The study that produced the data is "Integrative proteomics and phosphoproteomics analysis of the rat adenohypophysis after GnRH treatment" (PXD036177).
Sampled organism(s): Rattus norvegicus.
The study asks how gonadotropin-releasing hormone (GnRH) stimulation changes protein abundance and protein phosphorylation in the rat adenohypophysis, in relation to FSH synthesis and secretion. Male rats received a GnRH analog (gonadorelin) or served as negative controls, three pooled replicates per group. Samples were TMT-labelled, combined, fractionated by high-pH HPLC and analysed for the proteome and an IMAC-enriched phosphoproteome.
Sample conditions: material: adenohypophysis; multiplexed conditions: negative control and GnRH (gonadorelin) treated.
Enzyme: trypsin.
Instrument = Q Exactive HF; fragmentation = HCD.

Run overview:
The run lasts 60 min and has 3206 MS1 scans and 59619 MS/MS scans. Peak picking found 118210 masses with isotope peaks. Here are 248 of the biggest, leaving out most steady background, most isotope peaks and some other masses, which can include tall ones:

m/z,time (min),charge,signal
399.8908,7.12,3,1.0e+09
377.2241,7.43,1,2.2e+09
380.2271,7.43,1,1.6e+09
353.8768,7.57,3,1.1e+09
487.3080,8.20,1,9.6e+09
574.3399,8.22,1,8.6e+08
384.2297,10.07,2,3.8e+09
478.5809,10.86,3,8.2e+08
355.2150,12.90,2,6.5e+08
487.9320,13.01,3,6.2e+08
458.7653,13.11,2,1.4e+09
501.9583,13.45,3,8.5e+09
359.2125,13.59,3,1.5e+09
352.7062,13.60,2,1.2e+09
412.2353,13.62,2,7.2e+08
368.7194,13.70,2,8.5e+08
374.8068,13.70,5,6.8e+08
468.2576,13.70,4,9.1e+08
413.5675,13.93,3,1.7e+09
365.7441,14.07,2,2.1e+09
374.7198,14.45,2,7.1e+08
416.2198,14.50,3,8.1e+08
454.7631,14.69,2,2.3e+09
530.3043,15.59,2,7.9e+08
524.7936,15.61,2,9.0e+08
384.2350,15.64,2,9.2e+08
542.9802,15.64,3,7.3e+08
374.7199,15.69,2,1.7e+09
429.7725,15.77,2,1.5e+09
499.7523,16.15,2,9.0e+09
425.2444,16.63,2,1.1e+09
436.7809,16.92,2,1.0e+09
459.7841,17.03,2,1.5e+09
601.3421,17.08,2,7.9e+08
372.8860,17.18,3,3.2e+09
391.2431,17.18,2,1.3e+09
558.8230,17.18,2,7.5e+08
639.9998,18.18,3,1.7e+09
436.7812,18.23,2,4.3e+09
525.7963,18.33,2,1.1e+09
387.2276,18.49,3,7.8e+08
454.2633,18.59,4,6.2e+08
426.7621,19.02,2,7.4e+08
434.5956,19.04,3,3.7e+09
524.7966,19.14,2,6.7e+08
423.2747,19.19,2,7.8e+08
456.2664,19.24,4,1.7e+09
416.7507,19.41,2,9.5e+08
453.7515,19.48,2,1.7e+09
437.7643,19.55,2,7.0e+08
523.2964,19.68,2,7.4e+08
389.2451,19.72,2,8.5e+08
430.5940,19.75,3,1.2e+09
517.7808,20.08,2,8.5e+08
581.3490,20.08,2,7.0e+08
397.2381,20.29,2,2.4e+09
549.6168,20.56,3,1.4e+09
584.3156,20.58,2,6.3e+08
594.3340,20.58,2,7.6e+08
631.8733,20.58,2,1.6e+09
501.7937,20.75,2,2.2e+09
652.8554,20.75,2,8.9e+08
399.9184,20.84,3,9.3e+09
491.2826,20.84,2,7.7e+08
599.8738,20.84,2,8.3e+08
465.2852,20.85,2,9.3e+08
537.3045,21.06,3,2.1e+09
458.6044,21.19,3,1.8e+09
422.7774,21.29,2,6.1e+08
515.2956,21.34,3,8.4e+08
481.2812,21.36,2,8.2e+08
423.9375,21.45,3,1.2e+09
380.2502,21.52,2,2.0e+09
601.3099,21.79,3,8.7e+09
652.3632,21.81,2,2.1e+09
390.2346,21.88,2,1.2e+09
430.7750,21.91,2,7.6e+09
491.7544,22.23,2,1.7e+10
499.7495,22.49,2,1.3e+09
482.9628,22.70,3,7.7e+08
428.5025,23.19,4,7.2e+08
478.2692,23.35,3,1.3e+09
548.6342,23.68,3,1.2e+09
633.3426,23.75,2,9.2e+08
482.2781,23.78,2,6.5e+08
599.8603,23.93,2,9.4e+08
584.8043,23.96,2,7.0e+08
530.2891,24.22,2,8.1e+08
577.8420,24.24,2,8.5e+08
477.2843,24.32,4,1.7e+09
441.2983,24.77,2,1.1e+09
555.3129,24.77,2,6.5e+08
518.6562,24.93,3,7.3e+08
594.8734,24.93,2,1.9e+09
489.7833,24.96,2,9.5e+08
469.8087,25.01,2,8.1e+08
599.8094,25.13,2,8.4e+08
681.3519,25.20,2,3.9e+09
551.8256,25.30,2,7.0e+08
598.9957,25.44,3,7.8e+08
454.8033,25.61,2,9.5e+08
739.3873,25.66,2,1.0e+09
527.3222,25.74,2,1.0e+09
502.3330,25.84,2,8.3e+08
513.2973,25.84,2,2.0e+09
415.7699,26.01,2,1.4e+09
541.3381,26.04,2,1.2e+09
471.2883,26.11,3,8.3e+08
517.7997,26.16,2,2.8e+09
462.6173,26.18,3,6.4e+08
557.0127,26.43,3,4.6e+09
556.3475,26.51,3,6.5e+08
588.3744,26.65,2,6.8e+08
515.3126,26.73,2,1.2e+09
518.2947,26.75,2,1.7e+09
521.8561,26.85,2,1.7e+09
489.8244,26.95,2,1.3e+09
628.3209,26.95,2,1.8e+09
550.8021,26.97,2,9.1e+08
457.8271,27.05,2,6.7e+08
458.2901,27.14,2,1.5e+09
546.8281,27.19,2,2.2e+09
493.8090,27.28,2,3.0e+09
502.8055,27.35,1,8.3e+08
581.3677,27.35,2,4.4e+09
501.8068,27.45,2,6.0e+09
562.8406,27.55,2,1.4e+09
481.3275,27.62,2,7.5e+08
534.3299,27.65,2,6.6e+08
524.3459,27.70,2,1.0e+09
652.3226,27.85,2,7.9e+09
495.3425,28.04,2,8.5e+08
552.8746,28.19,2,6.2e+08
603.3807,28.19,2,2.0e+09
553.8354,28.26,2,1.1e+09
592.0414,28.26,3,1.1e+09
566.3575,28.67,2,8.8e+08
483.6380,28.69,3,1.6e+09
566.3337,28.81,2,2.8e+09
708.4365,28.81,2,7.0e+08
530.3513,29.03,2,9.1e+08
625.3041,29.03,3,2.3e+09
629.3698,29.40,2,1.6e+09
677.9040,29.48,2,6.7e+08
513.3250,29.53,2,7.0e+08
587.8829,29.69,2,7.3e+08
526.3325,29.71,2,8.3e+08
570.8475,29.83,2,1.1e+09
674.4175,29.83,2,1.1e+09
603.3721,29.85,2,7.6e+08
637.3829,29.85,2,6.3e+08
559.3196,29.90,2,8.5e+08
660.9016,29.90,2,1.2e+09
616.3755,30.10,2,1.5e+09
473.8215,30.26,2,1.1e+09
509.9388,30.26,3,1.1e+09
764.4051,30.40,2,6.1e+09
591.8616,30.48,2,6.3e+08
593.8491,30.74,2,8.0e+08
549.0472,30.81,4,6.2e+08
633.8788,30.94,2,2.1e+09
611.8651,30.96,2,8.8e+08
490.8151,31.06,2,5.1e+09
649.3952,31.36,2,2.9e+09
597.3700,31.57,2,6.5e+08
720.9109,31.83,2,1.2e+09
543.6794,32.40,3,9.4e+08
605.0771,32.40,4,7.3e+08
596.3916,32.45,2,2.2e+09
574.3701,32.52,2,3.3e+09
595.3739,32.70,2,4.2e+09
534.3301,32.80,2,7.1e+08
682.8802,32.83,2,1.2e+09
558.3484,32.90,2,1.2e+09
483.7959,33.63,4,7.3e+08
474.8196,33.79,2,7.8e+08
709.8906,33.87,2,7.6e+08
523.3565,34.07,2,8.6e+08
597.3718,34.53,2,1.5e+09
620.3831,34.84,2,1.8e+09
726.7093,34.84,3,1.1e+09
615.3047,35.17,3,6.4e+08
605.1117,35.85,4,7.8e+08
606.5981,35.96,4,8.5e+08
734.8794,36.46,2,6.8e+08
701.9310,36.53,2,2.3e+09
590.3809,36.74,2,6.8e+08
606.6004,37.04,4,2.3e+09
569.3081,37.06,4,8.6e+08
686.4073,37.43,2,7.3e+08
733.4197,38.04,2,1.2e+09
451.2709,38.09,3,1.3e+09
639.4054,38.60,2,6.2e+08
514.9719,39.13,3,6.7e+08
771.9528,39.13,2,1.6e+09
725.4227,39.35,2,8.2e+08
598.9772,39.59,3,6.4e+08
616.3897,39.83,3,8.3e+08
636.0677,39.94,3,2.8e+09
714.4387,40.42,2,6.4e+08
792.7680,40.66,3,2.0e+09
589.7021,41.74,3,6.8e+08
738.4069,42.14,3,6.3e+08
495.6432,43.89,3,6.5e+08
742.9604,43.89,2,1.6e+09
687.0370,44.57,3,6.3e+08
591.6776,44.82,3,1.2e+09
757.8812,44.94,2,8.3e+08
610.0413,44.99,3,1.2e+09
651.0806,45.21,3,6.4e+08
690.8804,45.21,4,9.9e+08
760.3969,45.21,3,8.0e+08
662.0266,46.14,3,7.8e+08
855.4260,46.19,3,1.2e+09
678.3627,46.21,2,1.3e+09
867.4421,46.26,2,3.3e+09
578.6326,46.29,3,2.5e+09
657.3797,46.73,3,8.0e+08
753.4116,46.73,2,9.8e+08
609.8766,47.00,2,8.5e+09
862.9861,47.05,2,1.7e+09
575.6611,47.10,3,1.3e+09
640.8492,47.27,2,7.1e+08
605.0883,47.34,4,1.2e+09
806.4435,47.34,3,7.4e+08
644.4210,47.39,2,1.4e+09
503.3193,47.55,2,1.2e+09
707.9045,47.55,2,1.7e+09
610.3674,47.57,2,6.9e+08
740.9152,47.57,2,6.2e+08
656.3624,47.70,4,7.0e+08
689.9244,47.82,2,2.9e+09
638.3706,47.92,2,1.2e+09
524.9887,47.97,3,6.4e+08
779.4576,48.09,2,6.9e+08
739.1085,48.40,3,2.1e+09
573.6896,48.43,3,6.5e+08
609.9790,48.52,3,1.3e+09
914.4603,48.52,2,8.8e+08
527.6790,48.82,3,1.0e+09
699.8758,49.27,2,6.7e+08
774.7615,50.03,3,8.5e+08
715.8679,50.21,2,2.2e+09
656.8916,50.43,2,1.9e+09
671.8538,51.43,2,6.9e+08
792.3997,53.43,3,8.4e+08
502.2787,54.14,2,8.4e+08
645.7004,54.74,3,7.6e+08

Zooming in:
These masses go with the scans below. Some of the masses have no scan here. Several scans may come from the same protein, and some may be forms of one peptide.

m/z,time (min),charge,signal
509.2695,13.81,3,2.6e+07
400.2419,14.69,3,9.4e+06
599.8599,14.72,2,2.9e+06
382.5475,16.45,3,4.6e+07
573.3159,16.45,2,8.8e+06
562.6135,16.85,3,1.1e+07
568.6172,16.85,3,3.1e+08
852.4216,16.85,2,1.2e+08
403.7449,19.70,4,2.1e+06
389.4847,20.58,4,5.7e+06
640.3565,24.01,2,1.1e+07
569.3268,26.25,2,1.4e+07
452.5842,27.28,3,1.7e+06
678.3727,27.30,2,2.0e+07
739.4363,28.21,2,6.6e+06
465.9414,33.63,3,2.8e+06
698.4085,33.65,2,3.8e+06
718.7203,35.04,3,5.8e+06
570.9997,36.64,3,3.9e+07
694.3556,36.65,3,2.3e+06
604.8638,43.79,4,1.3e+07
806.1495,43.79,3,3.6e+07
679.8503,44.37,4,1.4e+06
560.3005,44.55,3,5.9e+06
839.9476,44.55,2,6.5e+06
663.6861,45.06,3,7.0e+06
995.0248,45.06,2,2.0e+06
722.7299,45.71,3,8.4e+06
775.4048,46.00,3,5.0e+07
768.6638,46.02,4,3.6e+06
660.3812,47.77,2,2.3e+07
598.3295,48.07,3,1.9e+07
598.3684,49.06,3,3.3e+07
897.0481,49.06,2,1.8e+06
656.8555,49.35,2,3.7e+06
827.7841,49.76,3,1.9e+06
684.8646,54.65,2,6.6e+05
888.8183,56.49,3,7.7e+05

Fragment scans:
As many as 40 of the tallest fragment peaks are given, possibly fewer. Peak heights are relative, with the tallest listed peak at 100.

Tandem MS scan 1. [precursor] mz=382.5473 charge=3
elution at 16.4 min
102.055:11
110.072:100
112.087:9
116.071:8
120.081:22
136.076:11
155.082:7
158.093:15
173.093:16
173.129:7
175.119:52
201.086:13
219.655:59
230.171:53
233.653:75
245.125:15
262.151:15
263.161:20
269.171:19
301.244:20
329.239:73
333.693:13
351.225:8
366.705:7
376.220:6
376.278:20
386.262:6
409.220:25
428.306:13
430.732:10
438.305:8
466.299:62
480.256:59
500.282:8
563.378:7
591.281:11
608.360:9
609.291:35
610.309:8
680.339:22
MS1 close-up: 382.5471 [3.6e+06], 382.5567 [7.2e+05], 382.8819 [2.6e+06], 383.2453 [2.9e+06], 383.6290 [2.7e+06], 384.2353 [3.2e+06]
Best hit: [TMT6plex]-VHAEAFSR (near certain, 99%)
Protein: Outer mitochondrial transmembrane helix translocase (Atad1, Q505J9)
Ion assignments: immonium E (102.055); immonium H (110.072); immonium R-NH3 (112.087); immonium F (120.081); y1-NH3 (158.093); internal AE-CO (173.093); y1 (175.119); internal AE (201.086); whole tag (230.171); b2++ (233.653); y2-NH3 (245.125); y2 (262.151); b3++ (269.171); a1 (301.244); b1 (329.239); b4++ (333.693); y3 (409.220); a2 (438.305); b2 (466.299); y4 (480.256); y6 (680.339)

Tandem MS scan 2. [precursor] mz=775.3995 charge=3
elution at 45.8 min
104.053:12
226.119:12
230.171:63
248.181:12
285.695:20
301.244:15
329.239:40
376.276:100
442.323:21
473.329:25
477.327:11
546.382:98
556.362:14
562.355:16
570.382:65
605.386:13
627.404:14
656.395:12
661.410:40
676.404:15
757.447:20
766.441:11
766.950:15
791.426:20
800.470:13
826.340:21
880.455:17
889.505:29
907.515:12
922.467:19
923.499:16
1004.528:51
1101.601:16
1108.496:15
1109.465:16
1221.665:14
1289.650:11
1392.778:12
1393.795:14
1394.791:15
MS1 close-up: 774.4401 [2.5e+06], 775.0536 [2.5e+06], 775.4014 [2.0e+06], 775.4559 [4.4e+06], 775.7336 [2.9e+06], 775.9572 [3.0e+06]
Best hit: [TMT6plex]-VQQATTENMGLMDNWK[TMT6plex] (near certain, 99%)
Protein: CAP-Gly domain-containing linker protein 2 (Clip2, O55156)
Ion assignments: immonium M (104.053); whole tag (230.171); a1 (301.244); b1 (329.239); y1 (376.276); y2 (562.355); b4 (656.395); y3 (676.404); b5 (757.447); y4 (791.426); y5 (922.467); b10 (1289.650)
Another precursor seems to contribute: [TMT6plex]-VINAFDDGLK[TMT6plex]/2 at m/z 775.46, with b2 (442.323); y3 (546.382); b4 (627.404); y4 (661.410); b6 (889.505); b7 (1004.528); y9 (1221.665)

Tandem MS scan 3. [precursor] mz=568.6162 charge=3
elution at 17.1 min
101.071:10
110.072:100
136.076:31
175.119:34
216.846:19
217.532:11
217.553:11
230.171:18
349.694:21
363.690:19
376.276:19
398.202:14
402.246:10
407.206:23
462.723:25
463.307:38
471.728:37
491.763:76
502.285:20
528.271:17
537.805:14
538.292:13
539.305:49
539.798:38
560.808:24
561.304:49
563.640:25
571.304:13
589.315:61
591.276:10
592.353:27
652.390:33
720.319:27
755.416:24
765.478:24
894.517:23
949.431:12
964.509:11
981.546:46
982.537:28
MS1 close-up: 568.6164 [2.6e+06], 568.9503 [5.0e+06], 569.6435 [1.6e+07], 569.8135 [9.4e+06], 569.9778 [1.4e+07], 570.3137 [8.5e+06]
Best hit: [TMT6plex]-NC[Carbamidomethyl]SETQYESK[TMT6plex] (near certain, 99%)
Protein: 14-3-3 protein gamma (Ywhag, P61983)
Ion assignments: immonium Q (101.071); immonium Y (136.076); whole tag (230.171); y1 (376.276); y2 (463.307); b3 (591.276); y3 (592.353); b4 (720.319); y4 (755.416); b6 (949.431)

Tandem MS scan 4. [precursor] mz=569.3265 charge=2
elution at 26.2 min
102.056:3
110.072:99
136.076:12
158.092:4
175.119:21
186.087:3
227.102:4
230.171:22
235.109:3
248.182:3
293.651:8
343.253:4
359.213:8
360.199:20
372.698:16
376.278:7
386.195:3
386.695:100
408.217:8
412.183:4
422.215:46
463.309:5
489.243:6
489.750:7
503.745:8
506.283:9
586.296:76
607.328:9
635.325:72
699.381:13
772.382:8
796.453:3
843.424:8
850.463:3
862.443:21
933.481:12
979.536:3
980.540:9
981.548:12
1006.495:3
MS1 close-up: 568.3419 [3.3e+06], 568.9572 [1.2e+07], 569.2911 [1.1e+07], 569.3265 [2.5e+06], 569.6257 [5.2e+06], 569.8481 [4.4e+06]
Best hit: unassigned

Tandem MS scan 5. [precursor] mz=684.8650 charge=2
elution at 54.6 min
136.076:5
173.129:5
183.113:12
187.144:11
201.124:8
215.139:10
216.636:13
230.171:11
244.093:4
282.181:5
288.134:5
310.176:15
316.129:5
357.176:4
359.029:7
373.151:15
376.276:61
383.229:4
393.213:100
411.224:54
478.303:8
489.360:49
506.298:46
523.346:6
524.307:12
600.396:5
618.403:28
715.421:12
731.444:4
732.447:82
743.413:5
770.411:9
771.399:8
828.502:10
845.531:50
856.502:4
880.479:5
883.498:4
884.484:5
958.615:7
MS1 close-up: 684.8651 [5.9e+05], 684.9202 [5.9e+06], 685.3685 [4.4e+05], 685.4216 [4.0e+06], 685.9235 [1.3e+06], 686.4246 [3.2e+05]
Best hit: unknown

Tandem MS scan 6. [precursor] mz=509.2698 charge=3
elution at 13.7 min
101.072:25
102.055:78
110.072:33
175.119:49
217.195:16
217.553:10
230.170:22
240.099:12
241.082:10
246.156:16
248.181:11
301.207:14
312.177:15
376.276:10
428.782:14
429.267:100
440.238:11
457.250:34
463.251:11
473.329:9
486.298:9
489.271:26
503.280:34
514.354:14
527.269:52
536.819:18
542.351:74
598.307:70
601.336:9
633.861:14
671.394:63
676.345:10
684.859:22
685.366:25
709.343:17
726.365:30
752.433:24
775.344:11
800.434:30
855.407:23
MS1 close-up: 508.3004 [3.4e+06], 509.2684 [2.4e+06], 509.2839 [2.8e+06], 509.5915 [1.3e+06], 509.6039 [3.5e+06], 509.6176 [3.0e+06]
Best hit: [TMT6plex]-AQLEEQASQHR (near certain, 99%)
Protein: a variant or close relative of CAP-Gly domain-containing linker protein 2 (Clip2, O55156)
Ion assignments: immonium Q (101.072); immonium E (102.055); immonium H (110.072); y1 (175.119); whole tag (230.170); b1 (301.207); y2 (312.177); b2 (429.267); y3 (440.238); a3 (514.354); y4 (527.269); b3 (542.351); y5 (598.307); b4 (671.394); b10++ (676.345); y6-NH3 (709.343); y6 (726.365); b5 (800.434); y7 (855.407)

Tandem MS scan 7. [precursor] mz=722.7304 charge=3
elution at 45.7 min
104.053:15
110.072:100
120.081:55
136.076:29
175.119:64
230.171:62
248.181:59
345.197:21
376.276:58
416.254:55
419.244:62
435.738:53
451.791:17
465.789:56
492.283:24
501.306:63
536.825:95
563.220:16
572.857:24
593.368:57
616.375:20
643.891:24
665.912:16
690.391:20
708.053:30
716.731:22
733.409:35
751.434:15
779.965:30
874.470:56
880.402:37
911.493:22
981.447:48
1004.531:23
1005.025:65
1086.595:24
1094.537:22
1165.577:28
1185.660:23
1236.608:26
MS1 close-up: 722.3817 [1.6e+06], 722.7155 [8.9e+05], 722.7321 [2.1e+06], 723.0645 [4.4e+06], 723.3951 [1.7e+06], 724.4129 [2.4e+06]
Best hit: [TMT6plex]-DK[TMT6plex]EVAALTSQMDMLR (near certain, 99%)
Protein: CAP-Gly domain-containing linker protein 2 (Clip2, O55156)
Ion assignments: immonium M (104.053); y1 (175.119); whole tag (230.171); b1 (345.197); b3++ (416.254); y3 (419.244); b4++ (465.789); b5++ (501.306); b6++ (536.825); b7++ (593.368); b8++ (643.891); precursor-H2O+++ (716.731); b10++ (751.434); b12++ (874.470); y7 (880.402); y14++ (911.493); y8 (981.447); y9 (1094.537); y10 (1165.577); y11 (1236.608)

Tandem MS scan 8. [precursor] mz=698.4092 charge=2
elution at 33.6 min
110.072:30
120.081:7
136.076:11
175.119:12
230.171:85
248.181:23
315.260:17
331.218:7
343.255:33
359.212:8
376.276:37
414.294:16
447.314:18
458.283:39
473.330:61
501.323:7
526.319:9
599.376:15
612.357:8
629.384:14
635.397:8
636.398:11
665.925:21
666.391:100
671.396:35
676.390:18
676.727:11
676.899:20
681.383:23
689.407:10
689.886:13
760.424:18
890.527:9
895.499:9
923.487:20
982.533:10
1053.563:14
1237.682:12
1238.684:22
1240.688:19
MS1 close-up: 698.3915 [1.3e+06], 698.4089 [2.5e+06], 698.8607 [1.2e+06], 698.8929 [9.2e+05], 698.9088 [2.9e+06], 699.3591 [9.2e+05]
Best hit: [TMT6plex]-IASQMYPK[TMT6plex] (near certain, 99%)
Protein: Melanoregulin (Mreg, D4A9U9)
Ion assignments: immonium Y (136.076); whole tag (230.171); a1 (315.260); b1 (343.255); y1 (376.276); b2 (414.294); y2 (473.330); b3 (501.323); b4-NH3 (612.357); b4 (629.384); y3 (636.398); precursor-H2O++ (689.407); b5 (760.424); y5 (895.499); b6 (923.487); y6 (982.533); y7 (1053.563)

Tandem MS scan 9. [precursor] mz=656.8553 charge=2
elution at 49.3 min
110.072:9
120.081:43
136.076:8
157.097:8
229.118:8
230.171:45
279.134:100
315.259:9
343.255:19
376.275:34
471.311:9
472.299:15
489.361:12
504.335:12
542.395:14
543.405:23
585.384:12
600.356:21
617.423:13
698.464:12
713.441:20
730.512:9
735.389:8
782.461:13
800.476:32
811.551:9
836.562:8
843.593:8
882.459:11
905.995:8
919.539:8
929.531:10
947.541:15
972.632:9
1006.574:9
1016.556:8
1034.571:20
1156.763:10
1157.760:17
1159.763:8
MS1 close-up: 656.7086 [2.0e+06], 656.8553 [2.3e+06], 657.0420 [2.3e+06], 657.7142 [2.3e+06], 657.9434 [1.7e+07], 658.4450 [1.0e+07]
Best hit: [TMT6plex]-IQELSFSPY (near certain, 99%)
Protein: Huntingtin (Htt, P51111)
Ion assignments: immonium F (120.081); immonium Y (136.076); whole tag (230.171); y2 (279.134); a1 (315.259); b1 (343.255); b2 (471.311); b3 (600.356); b4 (713.441); b5-H2O (782.461); b5 (800.476); b6-H2O (929.531); b6 (947.541); a7 (1006.574); b7-H2O (1016.556); b7 (1034.571)

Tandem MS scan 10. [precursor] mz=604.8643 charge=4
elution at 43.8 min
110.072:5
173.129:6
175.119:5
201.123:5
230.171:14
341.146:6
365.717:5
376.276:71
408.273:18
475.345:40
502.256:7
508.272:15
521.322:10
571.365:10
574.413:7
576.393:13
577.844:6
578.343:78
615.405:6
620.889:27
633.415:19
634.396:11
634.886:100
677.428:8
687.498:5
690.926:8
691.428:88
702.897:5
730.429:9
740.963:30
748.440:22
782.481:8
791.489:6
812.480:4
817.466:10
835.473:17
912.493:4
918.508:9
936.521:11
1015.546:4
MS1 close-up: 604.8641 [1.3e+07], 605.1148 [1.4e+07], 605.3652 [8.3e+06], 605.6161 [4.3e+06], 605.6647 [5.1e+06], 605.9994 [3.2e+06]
Best hit: [TMT6plex]-DLK[TMT6plex]PENILVTSN[Deamidated]GTVK[TMT6plex] (near certain, 99%)
Protein: Cyclin-dependent kinase 4 (Cdk4, P35426)
Ion assignments: internal VT-CO (173.129); internal VT (201.123); whole tag (230.171); internal PEN (341.146); y5-H2O++ (365.717); y1 (376.276); b3++ (408.273); y2 (475.345); b5++ (521.322); y3 (576.393); b6++ (578.343); y4-H2O (615.405); y4 (633.415); b7++ (634.886); b8++ (691.428); y5-H2O (730.429); b9++ (740.963); y5 (748.440); b10-H2O++ (782.481); b10++ (791.489); y6-H2O (817.466); y6 (835.473); y7-H2O (918.508); y7 (936.521)

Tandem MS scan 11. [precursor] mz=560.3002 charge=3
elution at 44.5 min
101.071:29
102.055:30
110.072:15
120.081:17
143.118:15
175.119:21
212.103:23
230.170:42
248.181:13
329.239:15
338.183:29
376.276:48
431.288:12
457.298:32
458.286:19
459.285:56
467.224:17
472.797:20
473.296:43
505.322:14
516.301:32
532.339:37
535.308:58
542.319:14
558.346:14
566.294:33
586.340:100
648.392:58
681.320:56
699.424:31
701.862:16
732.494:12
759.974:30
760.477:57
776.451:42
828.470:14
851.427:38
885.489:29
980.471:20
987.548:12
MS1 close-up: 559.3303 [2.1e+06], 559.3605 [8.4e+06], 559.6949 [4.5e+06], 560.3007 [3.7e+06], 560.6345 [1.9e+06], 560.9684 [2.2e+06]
Best hit: [TMT6plex]-VQELEGLDVEYR (near certain, 99%)
Protein: CAP-Gly domain-containing linker protein 2 (Clip2, O55156)
Ion assignments: immonium Q (101.071); immonium E (102.055); y1 (175.119); whole tag (230.170); b1 (329.239); y2 (338.183); b2 (457.298); y3 (467.224); a3 (558.346); y4 (566.294); b3 (586.340); y5 (681.320); b4 (699.424); b5 (828.470); y7 (851.427); b6 (885.489); y8 (980.471)

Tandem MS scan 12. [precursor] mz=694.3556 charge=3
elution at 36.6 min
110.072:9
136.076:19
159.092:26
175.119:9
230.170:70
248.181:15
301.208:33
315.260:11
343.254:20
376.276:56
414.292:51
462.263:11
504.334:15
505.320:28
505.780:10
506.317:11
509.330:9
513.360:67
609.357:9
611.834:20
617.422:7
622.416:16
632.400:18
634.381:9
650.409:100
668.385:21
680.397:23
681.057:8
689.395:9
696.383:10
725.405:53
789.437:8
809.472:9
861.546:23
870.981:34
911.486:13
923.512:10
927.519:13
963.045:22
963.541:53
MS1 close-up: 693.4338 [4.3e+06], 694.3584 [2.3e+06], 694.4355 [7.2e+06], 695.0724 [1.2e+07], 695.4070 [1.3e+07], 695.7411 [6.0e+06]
Best hit: [TMT6plex]-HLESLNSC[Carbamidomethyl]WGYEK[TMT6plex] (near certain, 99%)
Protein: EGF domain-specific O-linked N-acetylglucosamine transferase (Eogt, Q5NDL0)
Ion assignments: immonium H (110.072); immonium Y (136.076); immonium W (159.092); whole tag (230.170); y1 (376.276); b6++ (462.263); y2 (505.320); b7++ (505.780); b3 (609.357); y3 (668.385); b4 (696.383); y4 (725.405); b5 (809.472); y5 (911.486); b6 (923.512)

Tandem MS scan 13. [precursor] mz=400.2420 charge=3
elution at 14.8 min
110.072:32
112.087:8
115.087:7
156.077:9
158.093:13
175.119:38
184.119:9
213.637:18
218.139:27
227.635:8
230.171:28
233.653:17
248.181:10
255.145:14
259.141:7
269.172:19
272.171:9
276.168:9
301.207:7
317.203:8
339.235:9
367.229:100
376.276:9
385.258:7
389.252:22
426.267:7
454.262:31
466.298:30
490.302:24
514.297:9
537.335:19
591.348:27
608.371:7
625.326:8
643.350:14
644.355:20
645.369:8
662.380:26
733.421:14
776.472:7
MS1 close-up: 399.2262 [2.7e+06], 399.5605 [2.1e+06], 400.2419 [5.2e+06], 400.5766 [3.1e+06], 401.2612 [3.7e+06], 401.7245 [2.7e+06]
Best hit: [TMT6plex]-HVAATTLTR (near certain, 99%)
Protein: Huntingtin (Htt, P51111)
Ion assignments: immonium H (110.072); immonium R-NH3 (112.087); y1-NH3 (158.093); y1 (175.119); b1++ (184.119); whole tag (230.171); b2++ (233.653); y2-NH3 (259.141); b3++ (269.172); y2 (276.168); a1 (339.235); b1 (367.229); y3 (389.252); b2 (466.298); y4 (490.302); b3 (537.335); y5 (591.348); b4 (608.371); y6 (662.380); y7 (733.421)

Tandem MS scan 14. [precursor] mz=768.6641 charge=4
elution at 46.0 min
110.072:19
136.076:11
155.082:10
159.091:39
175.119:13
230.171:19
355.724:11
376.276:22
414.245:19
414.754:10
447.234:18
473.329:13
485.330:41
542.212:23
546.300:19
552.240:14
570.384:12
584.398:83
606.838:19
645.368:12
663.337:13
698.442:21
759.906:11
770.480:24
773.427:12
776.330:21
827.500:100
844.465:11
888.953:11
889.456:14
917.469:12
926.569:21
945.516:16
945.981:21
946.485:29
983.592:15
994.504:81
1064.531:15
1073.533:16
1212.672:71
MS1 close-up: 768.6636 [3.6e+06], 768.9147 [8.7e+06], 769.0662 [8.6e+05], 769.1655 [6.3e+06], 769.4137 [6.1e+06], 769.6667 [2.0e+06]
Best hit: [TMT6plex]-ALAVWGVGTPGGPQDSHPGLTAQVVSAGGR (near certain, 99%)
Protein: tRNA (34-2'-O)-methyltransferase regulator WDR6 (Wdr6, Q5XFW6)
Ion assignments: immonium H (110.072); internal PG (155.082); immonium W (159.091); y1 (175.119); whole tag (230.171); y5 (447.234); b3 (485.330); y6 (546.300); internal PGGPQD (552.240); b4 (584.398); y13++ (606.838); y7 (645.368); y21+++ (663.337); b5 (770.480); y8 (773.427); b6 (827.500); y9 (844.465); y18++ (888.953); y18++ isotope (889.456); y19++ (917.469); b7 (926.569); y10 (945.516); y20++ (945.981); y20++ isotope (946.485); b8 (983.592); y21++ (994.504); y23-H2O++ (1064.531); y23++ (1073.533); y13 (1212.672)

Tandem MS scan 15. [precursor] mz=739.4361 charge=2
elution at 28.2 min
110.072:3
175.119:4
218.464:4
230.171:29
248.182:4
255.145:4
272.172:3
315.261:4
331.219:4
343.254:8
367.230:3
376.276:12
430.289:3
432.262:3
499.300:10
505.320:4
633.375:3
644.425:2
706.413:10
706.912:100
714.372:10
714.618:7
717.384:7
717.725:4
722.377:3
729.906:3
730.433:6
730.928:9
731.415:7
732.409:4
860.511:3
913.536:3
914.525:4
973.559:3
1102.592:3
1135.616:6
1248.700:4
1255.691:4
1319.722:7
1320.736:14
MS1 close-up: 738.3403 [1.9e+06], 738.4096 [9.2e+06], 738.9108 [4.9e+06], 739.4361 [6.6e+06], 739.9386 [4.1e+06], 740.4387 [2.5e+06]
Best hit: [TMT6plex]-LSSTNLQEK[TMT6plex] (near certain, 99%)
Protein: NOC2-like nucleolar associated transcriptional repressor (Noc2l, E9PTF3)
Ion assignments: whole tag (230.171); a1 (315.261); b1 (343.254); y1 (376.276); b2 (430.289); b3-H2O (499.300); y2 (505.320); y3 (633.375); precursor-H2O++ (730.433); precursor-NH3++ (730.928); b5 (732.409); y5 (860.511); b7 (973.559); b8 (1102.592); y8 (1135.616)

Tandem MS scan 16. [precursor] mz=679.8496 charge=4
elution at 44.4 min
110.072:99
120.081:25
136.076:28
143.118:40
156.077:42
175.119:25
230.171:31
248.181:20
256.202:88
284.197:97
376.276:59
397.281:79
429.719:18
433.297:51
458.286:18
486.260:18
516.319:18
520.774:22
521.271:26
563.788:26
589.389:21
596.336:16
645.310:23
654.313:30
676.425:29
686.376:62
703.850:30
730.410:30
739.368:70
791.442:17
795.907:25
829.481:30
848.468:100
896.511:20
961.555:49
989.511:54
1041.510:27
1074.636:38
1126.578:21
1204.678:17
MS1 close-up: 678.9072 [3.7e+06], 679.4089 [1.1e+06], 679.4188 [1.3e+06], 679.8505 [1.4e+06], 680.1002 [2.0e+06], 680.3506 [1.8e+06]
Best hit: [TMT6plex]-RQC[Carbamidomethyl]VSGDSSTVALHC[Carbamidomethyl]VVDELVR (very likely, 90%)
Protein: cysteine--tRNA ligase (Cars2, A0A8I5ZXZ9)
Ion assignments: immonium H (110.072); y1 (175.119); whole tag (230.171); internal VAL (284.197); y4 (516.319); y9++ (563.788); b10-H2O++ (645.310); b10++ (654.313); b11++ (703.850); y6 (730.410); b12++ (739.368); b13++ (795.907); y7 (829.481); y8 (989.511); y9 (1126.578)

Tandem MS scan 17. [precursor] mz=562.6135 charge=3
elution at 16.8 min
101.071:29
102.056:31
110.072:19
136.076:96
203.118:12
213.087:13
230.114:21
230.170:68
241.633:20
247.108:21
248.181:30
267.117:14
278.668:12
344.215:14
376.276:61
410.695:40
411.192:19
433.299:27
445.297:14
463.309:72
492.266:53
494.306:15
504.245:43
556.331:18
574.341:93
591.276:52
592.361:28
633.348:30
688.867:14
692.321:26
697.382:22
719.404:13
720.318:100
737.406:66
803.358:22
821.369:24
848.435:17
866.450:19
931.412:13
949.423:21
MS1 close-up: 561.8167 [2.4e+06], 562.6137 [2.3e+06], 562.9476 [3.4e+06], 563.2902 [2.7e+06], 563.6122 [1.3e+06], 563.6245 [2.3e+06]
Best hit: unidentified

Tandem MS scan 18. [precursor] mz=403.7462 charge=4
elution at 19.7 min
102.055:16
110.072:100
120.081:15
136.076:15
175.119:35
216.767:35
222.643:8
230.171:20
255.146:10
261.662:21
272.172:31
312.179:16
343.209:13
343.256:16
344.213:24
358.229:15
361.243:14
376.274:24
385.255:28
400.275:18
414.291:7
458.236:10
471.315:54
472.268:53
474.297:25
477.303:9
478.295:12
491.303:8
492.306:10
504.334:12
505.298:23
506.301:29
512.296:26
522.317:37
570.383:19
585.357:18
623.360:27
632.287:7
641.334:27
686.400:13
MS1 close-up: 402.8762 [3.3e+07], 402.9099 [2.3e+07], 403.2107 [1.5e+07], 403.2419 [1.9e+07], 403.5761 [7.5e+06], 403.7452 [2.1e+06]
Best hit: [TMT6plex]-LEAK[TMT6plex]AESLHR (near certain, 99%)
Protein: Huntingtin (Htt, P51111)
Ion assignments: immonium E (102.055); immonium H (110.072); y1 (175.119); whole tag (230.171); y2 (312.179); b1 (343.256); y4 (512.296); b7-H2O++ (585.357); y5 (641.334)

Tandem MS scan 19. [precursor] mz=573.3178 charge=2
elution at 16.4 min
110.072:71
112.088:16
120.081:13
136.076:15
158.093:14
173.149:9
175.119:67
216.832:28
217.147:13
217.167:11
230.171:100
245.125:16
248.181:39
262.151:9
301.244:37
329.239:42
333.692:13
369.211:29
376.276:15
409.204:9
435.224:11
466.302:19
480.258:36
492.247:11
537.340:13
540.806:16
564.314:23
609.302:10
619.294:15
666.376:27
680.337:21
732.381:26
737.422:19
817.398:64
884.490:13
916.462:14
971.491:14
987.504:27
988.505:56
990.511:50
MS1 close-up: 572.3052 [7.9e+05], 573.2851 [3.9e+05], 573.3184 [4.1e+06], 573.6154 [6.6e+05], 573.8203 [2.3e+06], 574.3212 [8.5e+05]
The same neutral mass as scan 1, at another charge and at about the same time. Shared peaks include that scan's b1, b2, b4++, y1, y2, y4 and y6.
Best hit: [TMT6plex]-VHAEAFSR (near certain, 99%)
Protein: Outer mitochondrial transmembrane helix translocase (Atad1, Q505J9)
Ion assignments: immonium H (110.072); immonium R-NH3 (112.088); immonium F (120.081); y1-NH3 (158.093); y1 (175.119); whole tag (230.171); y2-NH3 (245.125); y2 (262.151); a1 (301.244); b1 (329.239); b4++ (333.692); b5++ (369.211); y7++ (409.204); b2 (466.302); y4 (480.258); b3 (537.340); precursor-H2O++ (564.314); y5 (609.302); b4 (666.376); y6 (680.337); b5 (737.422); y7 (817.398); b6 (884.490)

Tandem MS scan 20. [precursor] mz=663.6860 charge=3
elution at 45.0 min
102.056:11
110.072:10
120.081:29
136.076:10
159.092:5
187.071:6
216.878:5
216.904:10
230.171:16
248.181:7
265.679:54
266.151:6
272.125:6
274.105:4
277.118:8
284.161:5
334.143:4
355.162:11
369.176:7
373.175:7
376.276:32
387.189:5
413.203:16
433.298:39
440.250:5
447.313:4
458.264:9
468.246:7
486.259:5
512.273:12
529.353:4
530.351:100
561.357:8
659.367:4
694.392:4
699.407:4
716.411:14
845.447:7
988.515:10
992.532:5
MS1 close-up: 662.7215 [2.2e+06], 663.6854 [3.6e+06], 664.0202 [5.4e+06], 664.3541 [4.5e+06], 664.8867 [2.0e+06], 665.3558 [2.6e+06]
Best hit: VGDTIPSVEVFEGEPGK[TMT6plex] (near certain, 99%)
Protein: Peroxiredoxin-5, mitochondrial (Prdx5, Q9R063)
Ion assignments: immonium E (102.056); immonium F (120.081); internal EG (187.071); whole tag (230.171); y3++ (265.679); internal PSV-H2O (266.151); b3 (272.125); internal GDT (274.105); internal FE (277.118); internal PSV (284.161); internal FEG (334.143); b4-H2O (355.162); b4 (373.175); y1 (376.276); internal GDTI (387.189); internal PSVE (413.203); y2 (433.298); a5 (458.264); b5-H2O (468.246); b5 (486.259); internal PSVEV (512.273); y3 (530.351); y5 (716.411); y6 (845.447); y7 (992.532)

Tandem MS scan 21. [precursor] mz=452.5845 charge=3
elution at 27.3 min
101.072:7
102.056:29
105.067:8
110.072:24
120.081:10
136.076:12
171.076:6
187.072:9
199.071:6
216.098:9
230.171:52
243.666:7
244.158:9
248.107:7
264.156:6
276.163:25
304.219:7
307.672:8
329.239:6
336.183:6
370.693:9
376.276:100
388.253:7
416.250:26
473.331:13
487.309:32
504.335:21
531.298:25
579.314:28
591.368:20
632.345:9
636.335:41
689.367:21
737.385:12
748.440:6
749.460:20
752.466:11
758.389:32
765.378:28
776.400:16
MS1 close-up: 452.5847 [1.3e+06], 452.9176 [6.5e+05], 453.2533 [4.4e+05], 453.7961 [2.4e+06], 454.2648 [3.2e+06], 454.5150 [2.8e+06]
Best hit: [TMT6plex]-WYGESQK[TMT6plex] (near certain, 98%)
Protein: Outer mitochondrial transmembrane helix translocase (Atad1, Q505J9)
Ion assignments: immonium Q (101.072); immonium E (102.056); immonium Y (136.076); internal GE (187.072); internal SQ (216.098); whole tag (230.171); y2-NH3++ (244.158); y1 (376.276); a1 (388.253); b1 (416.250); y2-NH3 (487.309); y2 (504.335); b2 (579.314); y3 (591.368); b3 (636.335); a4 (737.385); b4 (765.378)

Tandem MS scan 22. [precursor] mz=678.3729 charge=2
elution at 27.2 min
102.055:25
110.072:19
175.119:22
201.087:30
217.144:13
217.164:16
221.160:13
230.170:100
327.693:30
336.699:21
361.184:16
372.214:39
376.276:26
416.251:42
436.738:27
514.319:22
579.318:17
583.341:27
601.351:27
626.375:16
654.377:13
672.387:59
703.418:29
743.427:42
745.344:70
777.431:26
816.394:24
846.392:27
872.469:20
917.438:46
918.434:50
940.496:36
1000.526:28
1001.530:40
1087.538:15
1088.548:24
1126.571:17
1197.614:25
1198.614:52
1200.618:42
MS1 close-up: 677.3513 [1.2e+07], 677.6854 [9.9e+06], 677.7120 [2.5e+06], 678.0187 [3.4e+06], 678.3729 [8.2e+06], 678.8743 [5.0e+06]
The same neutral mass as scan 21, in a different charge state and at about the same time. The peaks in common include that scan's b1, b2 and y1.
Best hit: [TMT6plex]-WYGESQK[TMT6plex] (very likely, 90%)
Protein: Outer mitochondrial transmembrane helix translocase (Atad1, Q505J9)
Ion assignments: immonium E (102.055); whole tag (230.170); y1 (376.276); b1 (416.251); b2 (579.318); y5 (777.431); y6 (940.496)
Another precursor seems to contribute: [TMT6plex]-AAAASAAEAGIATPGTEGER/3 at m/z 677.35, with y1 (175.119); y3 (361.184); b4 (514.319); b5 (601.351); b6 (672.387); b7 (743.427); y8 (846.392); b8 (872.469); y9 (917.438); b10 (1000.526); y11 (1087.538)

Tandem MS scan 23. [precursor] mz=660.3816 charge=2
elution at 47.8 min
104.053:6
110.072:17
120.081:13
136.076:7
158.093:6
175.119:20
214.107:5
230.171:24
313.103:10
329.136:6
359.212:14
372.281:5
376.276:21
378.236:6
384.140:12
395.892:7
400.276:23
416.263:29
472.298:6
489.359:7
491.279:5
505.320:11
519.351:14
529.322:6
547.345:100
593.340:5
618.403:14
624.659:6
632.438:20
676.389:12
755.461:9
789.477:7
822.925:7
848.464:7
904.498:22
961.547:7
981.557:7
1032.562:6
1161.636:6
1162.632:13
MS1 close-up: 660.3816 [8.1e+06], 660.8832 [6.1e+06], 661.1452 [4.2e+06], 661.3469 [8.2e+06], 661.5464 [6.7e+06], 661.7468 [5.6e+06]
Best hit: [TMT6plex]-ELGFLDQLR (near certain, 99%)
Protein: EGF domain-specific O-linked N-acetylglucosamine transferase (Eogt, Q5NDL0)
Ion assignments: immonium F (120.081); y1-NH3 (158.093); y1 (175.119); whole tag (230.171); b1 (359.212); y3 (416.263); b2 (472.298); b3 (529.322); b4 (676.389); b5 (789.477); y7 (848.464); b6 (904.498); y8 (961.547); b7 (1032.562)

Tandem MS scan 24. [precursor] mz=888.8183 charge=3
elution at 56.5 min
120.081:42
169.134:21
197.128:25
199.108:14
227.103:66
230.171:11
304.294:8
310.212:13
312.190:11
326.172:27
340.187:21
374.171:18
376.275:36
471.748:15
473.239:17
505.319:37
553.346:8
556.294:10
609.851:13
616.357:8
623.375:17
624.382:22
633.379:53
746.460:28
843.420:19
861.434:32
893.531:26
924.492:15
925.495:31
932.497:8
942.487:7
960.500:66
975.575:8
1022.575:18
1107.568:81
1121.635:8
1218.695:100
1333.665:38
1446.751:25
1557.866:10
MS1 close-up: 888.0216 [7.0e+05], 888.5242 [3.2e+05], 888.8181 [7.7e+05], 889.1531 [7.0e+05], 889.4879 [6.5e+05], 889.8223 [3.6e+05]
Best hit: [TMT6plex]-PGGDFGTVFPEIPVEFLQEK[TMT6plex] (near certain, 99%)
Protein: Huntingtin (Htt, P51111)
Ion assignments: immonium F (120.081); internal PV-CO (169.134); internal PV (197.128); internal PE-CO (199.108); internal PE (227.103); whole tag (230.171); internal IPV (310.212); internal PVE (326.172); internal PEI (340.187); internal FPE (374.171); y1 (376.275); internal VFPE (473.239); y2 (505.319); b4 (556.294); y8++ (609.851); y3-NH3 (616.357); y3 (633.379); y4 (746.460); b7-H2O (843.420); b7 (861.434); y5 (893.531); b8-H2O (942.487); b8 (960.500); y6 (1022.575); b9 (1107.568); y7 (1121.635); y8 (1218.695); b11 (1333.665); b12 (1446.751); y11 (1557.866)

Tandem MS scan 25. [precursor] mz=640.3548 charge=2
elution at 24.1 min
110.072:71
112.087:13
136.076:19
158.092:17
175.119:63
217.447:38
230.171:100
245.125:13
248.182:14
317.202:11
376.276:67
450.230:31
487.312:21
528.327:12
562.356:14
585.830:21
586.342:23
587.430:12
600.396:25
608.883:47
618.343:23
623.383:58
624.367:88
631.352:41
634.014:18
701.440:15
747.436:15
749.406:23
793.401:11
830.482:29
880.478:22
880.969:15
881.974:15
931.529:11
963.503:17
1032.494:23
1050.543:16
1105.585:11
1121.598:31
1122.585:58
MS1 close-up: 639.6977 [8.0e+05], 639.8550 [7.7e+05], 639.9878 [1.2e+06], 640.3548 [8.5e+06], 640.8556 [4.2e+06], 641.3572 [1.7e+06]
Best hit: [TMT6plex]-SGLLTETSSR (very likely, 90%)
Protein: CAP-Gly domain-containing linker protein 2 (Clip2, O55156)
Ion assignments: immonium R-NH3 (112.087); y1-NH3 (158.092); y1 (175.119); whole tag (230.171); y2-NH3 (245.125); b1 (317.202); y4 (450.230); b3 (487.312); b4 (600.396); precursor-H2O++ (631.352); b5 (701.440); y7 (793.401); b6 (830.482); b7 (931.529); y9 (963.503); b9 (1105.585)

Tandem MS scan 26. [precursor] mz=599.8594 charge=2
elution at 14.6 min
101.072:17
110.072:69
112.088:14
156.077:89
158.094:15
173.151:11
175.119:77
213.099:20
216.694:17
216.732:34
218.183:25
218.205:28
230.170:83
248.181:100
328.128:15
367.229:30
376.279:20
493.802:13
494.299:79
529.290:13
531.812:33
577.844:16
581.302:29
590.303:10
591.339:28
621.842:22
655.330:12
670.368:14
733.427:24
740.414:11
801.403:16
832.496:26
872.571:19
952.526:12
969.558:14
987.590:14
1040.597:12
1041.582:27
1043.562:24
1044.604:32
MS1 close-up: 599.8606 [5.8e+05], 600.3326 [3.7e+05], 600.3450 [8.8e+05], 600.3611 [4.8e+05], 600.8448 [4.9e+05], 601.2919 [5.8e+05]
Same neutral mass as scan 13, at another charge and at about the same time. Recurring here: scan 13's b1, y1, y5 and y7.
Best hit: [TMT6plex]-HVAATTLTR (near certain, 98%)
Protein: Huntingtin (Htt, P51111)
Ion assignments: immonium H (110.072); immonium R-NH3 (112.088); y1-NH3 (158.094); y1 (175.119); whole tag (230.170); b1 (367.229); y5 (591.339); y7 (733.427); y8 (832.496)

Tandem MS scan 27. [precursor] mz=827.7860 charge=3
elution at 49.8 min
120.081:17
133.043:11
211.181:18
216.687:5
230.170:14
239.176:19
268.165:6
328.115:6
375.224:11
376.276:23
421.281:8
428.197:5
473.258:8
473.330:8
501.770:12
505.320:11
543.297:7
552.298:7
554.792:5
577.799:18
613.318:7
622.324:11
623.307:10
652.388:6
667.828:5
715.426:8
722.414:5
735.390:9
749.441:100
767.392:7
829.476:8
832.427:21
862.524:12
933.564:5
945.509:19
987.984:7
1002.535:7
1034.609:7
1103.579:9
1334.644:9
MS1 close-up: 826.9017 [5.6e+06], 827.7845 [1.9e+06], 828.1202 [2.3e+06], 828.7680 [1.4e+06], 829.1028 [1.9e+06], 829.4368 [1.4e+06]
Best hit: [TMT6plex]-GLDTTDIGTC[Carbamidomethyl]AITAIPFEK[TMT6plex] (near certain, 99%)
Protein: Bridge-like lipid transfer protein family member 1 (Bltp1, F1LVK0)
Ion assignments: immonium F (120.081); immonium C(cam) (133.043); whole tag (230.170); y4++ (375.224); y1 (376.276); y2 (505.320); y3 (652.388); y4 (749.441); b6 (832.427); y5 (862.524); y6 (933.564); b7 (945.509); b8 (1002.535); y7 (1034.609); b9 (1103.579); b11 (1334.644)

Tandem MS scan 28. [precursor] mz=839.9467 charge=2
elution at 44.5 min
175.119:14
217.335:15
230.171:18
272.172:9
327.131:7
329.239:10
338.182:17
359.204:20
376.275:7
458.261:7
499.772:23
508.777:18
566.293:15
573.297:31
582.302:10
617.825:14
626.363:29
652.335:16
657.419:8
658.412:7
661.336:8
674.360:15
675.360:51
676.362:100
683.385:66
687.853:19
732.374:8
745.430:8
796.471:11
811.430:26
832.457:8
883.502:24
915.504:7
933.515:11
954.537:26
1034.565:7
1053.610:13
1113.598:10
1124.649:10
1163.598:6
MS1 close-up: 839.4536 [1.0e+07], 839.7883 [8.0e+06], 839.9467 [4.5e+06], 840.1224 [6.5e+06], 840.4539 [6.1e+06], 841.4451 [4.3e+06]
The same neutral mass as scan 11, in a different charge state and at about the same time. Recurring here: scan 11's b1, y1, y2 and y4.
Best hit: [TMT6plex]-VQELEGLDVEYR (very likely, 90%)
Protein: CAP-Gly domain-containing linker protein 2 (Clip2, O55156)
Ion assignments: y1 (175.119); whole tag (230.171); b1 (329.239); y2 (338.182); y4 (566.293); b8 (1113.598)
Another precursor seems to contribute: [TMT6plex]-VVETSSTTEASAAVASLGPAVSPR/3 at m/z 839.46, with y2 (272.172); y3 (359.204); y6 (626.363); y7 (683.385); b5 (745.430); y8 (796.471); b6 (832.457); y9 (883.502); b7 (933.515); y10 (954.537); y11 (1053.610); y12 (1124.649); b9 (1163.598)

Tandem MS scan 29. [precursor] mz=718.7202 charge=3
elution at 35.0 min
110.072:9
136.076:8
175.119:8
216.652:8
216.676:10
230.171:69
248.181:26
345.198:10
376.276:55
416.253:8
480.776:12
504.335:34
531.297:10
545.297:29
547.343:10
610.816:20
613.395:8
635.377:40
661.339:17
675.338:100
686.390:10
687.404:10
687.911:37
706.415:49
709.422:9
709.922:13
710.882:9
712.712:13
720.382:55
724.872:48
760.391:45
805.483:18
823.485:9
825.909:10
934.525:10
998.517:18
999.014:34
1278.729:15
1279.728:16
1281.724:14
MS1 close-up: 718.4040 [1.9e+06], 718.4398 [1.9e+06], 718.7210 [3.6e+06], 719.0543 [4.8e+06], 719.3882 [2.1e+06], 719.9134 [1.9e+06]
Best hit: [TMT6plex]-DK[TMT6plex]EEEMEVAMQK[TMT6plex] (near certain, 99%)
Protein: Serine/threonine-protein kinase MRCK beta (Cdc42bpb, Q7TT49)
Ion assignments: whole tag (230.171); b1 (345.198); y1 (376.276); b3++ (416.253); b4++ (480.776); y2 (504.335); b5++ (545.297); b6++ (610.816); y3 (635.377); b7++ (675.338); y4 (706.415); precursor-H2O+++ (712.712); b8++ (724.872); b9++ (760.391); y5 (805.483); b10++ (825.909); y6 (934.525)

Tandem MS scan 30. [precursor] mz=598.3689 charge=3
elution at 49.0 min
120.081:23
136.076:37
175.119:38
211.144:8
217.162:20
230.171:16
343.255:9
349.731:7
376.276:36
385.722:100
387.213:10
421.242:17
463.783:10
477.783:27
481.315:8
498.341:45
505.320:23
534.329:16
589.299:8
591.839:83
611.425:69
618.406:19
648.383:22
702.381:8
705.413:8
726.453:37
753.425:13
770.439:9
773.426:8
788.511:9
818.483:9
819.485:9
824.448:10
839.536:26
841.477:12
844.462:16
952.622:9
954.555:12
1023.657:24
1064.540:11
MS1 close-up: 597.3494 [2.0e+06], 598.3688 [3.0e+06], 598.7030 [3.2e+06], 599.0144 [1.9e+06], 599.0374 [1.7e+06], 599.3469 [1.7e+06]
Best hit: [TMT6plex]-RPTADALLDLPLLR (near certain, 99%)
Protein: Serine/threonine-protein kinase Nek9 (Nek9, A0A8I6AQL7)
Ion assignments: y1 (175.119); internal LP (211.144); whole tag (230.171); b5++ (385.722); b6++ (421.242); b7++ (477.783); y4-NH3 (481.315); y4 (498.341); b8++ (534.329); b9++ (591.839); y5 (611.425); b10++ (648.383); y6 (726.453); b5 (770.439); b6-NH3 (824.448); y7 (839.536); b6 (841.477); y8 (952.622); b7 (954.555); y9 (1023.657)

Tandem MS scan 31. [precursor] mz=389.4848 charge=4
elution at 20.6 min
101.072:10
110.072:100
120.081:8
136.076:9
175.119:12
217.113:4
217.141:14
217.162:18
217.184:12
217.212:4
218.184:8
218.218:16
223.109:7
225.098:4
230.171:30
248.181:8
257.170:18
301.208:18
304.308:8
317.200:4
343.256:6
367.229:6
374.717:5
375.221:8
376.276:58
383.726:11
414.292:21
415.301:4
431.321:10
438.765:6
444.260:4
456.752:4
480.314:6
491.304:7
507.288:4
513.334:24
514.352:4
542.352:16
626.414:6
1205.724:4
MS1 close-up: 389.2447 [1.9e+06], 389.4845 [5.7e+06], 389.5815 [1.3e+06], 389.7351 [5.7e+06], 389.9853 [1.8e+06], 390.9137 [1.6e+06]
Best hit: [TMT6plex]-ALQHSYLHK[TMT6plex] (near certain, 99%)
Protein: Cyclin-dependent kinase 4 (Cdk4, P35426)
Ion assignments: immonium Q (101.072); immonium H (110.072); immonium Y (136.076); internal HS (225.098); whole tag (230.171); y2++ (257.170); b1 (301.208); b5-H2O++ (374.717); y1 (376.276); b5++ (383.726); b2 (414.292); y5++ (438.765); b6-NH3++ (456.752); y6++ (507.288); y2 (513.334); a3 (514.352); b3 (542.352); y3 (626.414)

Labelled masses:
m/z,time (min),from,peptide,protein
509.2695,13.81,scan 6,[TMT6plex]-AQLEEQASQHR,a variant or close relative of Clip2
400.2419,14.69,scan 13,[TMT6plex]-HVAATTLTR,Htt
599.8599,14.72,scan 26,[TMT6plex]-HVAATTLTR,Htt
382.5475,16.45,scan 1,[TMT6plex]-VHAEAFSR,Atad1
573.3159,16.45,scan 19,[TMT6plex]-VHAEAFSR,Atad1
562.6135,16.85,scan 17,unknown,-
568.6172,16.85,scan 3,[TMT6plex]-NC[Carbamidomethyl]SETQYESK[TMT6plex],Ywhag
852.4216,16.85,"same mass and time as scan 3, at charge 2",[TMT6plex]-NC[Carbamidomethyl]SETQYESK[TMT6plex],Ywhag
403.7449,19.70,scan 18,[TMT6plex]-LEAK[TMT6plex]AESLHR,Htt
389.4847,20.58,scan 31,[TMT6plex]-ALQHSYLHK[TMT6plex],Cdk4
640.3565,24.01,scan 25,[TMT6plex]-SGLLTETSSR,Clip2
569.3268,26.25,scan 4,unknown,-
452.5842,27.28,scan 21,[TMT6plex]-WYGESQK[TMT6plex],Atad1
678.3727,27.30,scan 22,[TMT6plex]-WYGESQK[TMT6plex],Atad1
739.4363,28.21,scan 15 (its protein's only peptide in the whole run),[TMT6plex]-LSSTNLQEK[TMT6plex],Noc2l (rests on one peptide)
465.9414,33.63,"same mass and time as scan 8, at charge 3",[TMT6plex]-IASQMYPK[TMT6plex],Mreg
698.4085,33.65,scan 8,[TMT6plex]-IASQMYPK[TMT6plex],Mreg
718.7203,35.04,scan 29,[TMT6plex]-DK[TMT6plex]EEEMEVAMQK[TMT6plex],Cdc42bpb
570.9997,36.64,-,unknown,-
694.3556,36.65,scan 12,[TMT6plex]-HLESLNSC[Carbamidomethyl]WGYEK[TMT6plex],Eogt
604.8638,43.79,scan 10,[TMT6plex]-DLK[TMT6plex]PENILVTSN[Deamidated]GTVK[TMT6plex],Cdk4
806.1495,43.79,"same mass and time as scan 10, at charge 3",[TMT6plex]-DLK[TMT6plex]PENILVTSN[Deamidated]GTVK[TMT6plex],Cdk4
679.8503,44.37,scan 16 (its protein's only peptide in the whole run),[TMT6plex]-RQC[Carbamidomethyl]VSGDSSTVALHC[Carbamidomethyl]VVDELVR,Cars2 (rests on one peptide)
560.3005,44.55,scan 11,[TMT6plex]-VQELEGLDVEYR,Clip2
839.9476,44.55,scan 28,[TMT6plex]-VQELEGLDVEYR,Clip2
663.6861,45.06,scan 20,VGDTIPSVEVFEGEPGK[TMT6plex],Prdx5
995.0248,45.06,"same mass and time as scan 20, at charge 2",VGDTIPSVEVFEGEPGK[TMT6plex],Prdx5
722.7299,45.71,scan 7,[TMT6plex]-DK[TMT6plex]EVAALTSQMDMLR,Clip2
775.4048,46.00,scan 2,[TMT6plex]-VQQATTENMGLMDNWK[TMT6plex],Clip2
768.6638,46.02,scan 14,[TMT6plex]-ALAVWGVGTPGGPQDSHPGLTAQVVSAGGR,Wdr6
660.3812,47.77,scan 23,[TMT6plex]-ELGFLDQLR,Eogt
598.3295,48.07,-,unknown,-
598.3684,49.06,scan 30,[TMT6plex]-RPTADALLDLPLLR,Nek9
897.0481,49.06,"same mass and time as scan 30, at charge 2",[TMT6plex]-RPTADALLDLPLLR,Nek9
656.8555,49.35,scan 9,[TMT6plex]-IQELSFSPY,Htt
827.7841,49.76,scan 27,[TMT6plex]-GLDTTDIGTC[Carbamidomethyl]AITAIPFEK[TMT6plex],Bltp1
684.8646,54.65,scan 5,unknown,-
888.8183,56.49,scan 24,[TMT6plex]-PGGDFGTVFPEIPVEFLQEK[TMT6plex],Htt

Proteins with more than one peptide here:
- Scans 1, 19, 21 and 22: 2 peptides of Outer mitochondrial transmembrane helix translocase (Atad1, Q505J9). These scans cover residues 2-9 and 166-172 of its 361 residues.
- Scans 2, 6, 7, 11, 25 and 28: 5 peptides of CAP-Gly domain-containing linker protein 2 (Clip2, O55156) or of its close relatives.
- Scans 9, 13, 18, 24 and 26: 4 peptides of Huntingtin (Htt, P51111). These scans cover residues 854-863, 896-904, 1667-1675 and 2392-2411 of its 3110 residues.
- Scans 10 and 31: 2 peptides of Cyclin-dependent kinase 4 (Cdk4, P35426). These scans cover residues 140-155 and 289-297 of its 303 residues.
- Scans 12 and 23: 2 peptides of EGF domain-specific O-linked N-acetylglucosamine transferase (Eogt, Q5NDL0). These scans cover residues 72-84 and 406-414 of its 527 residues.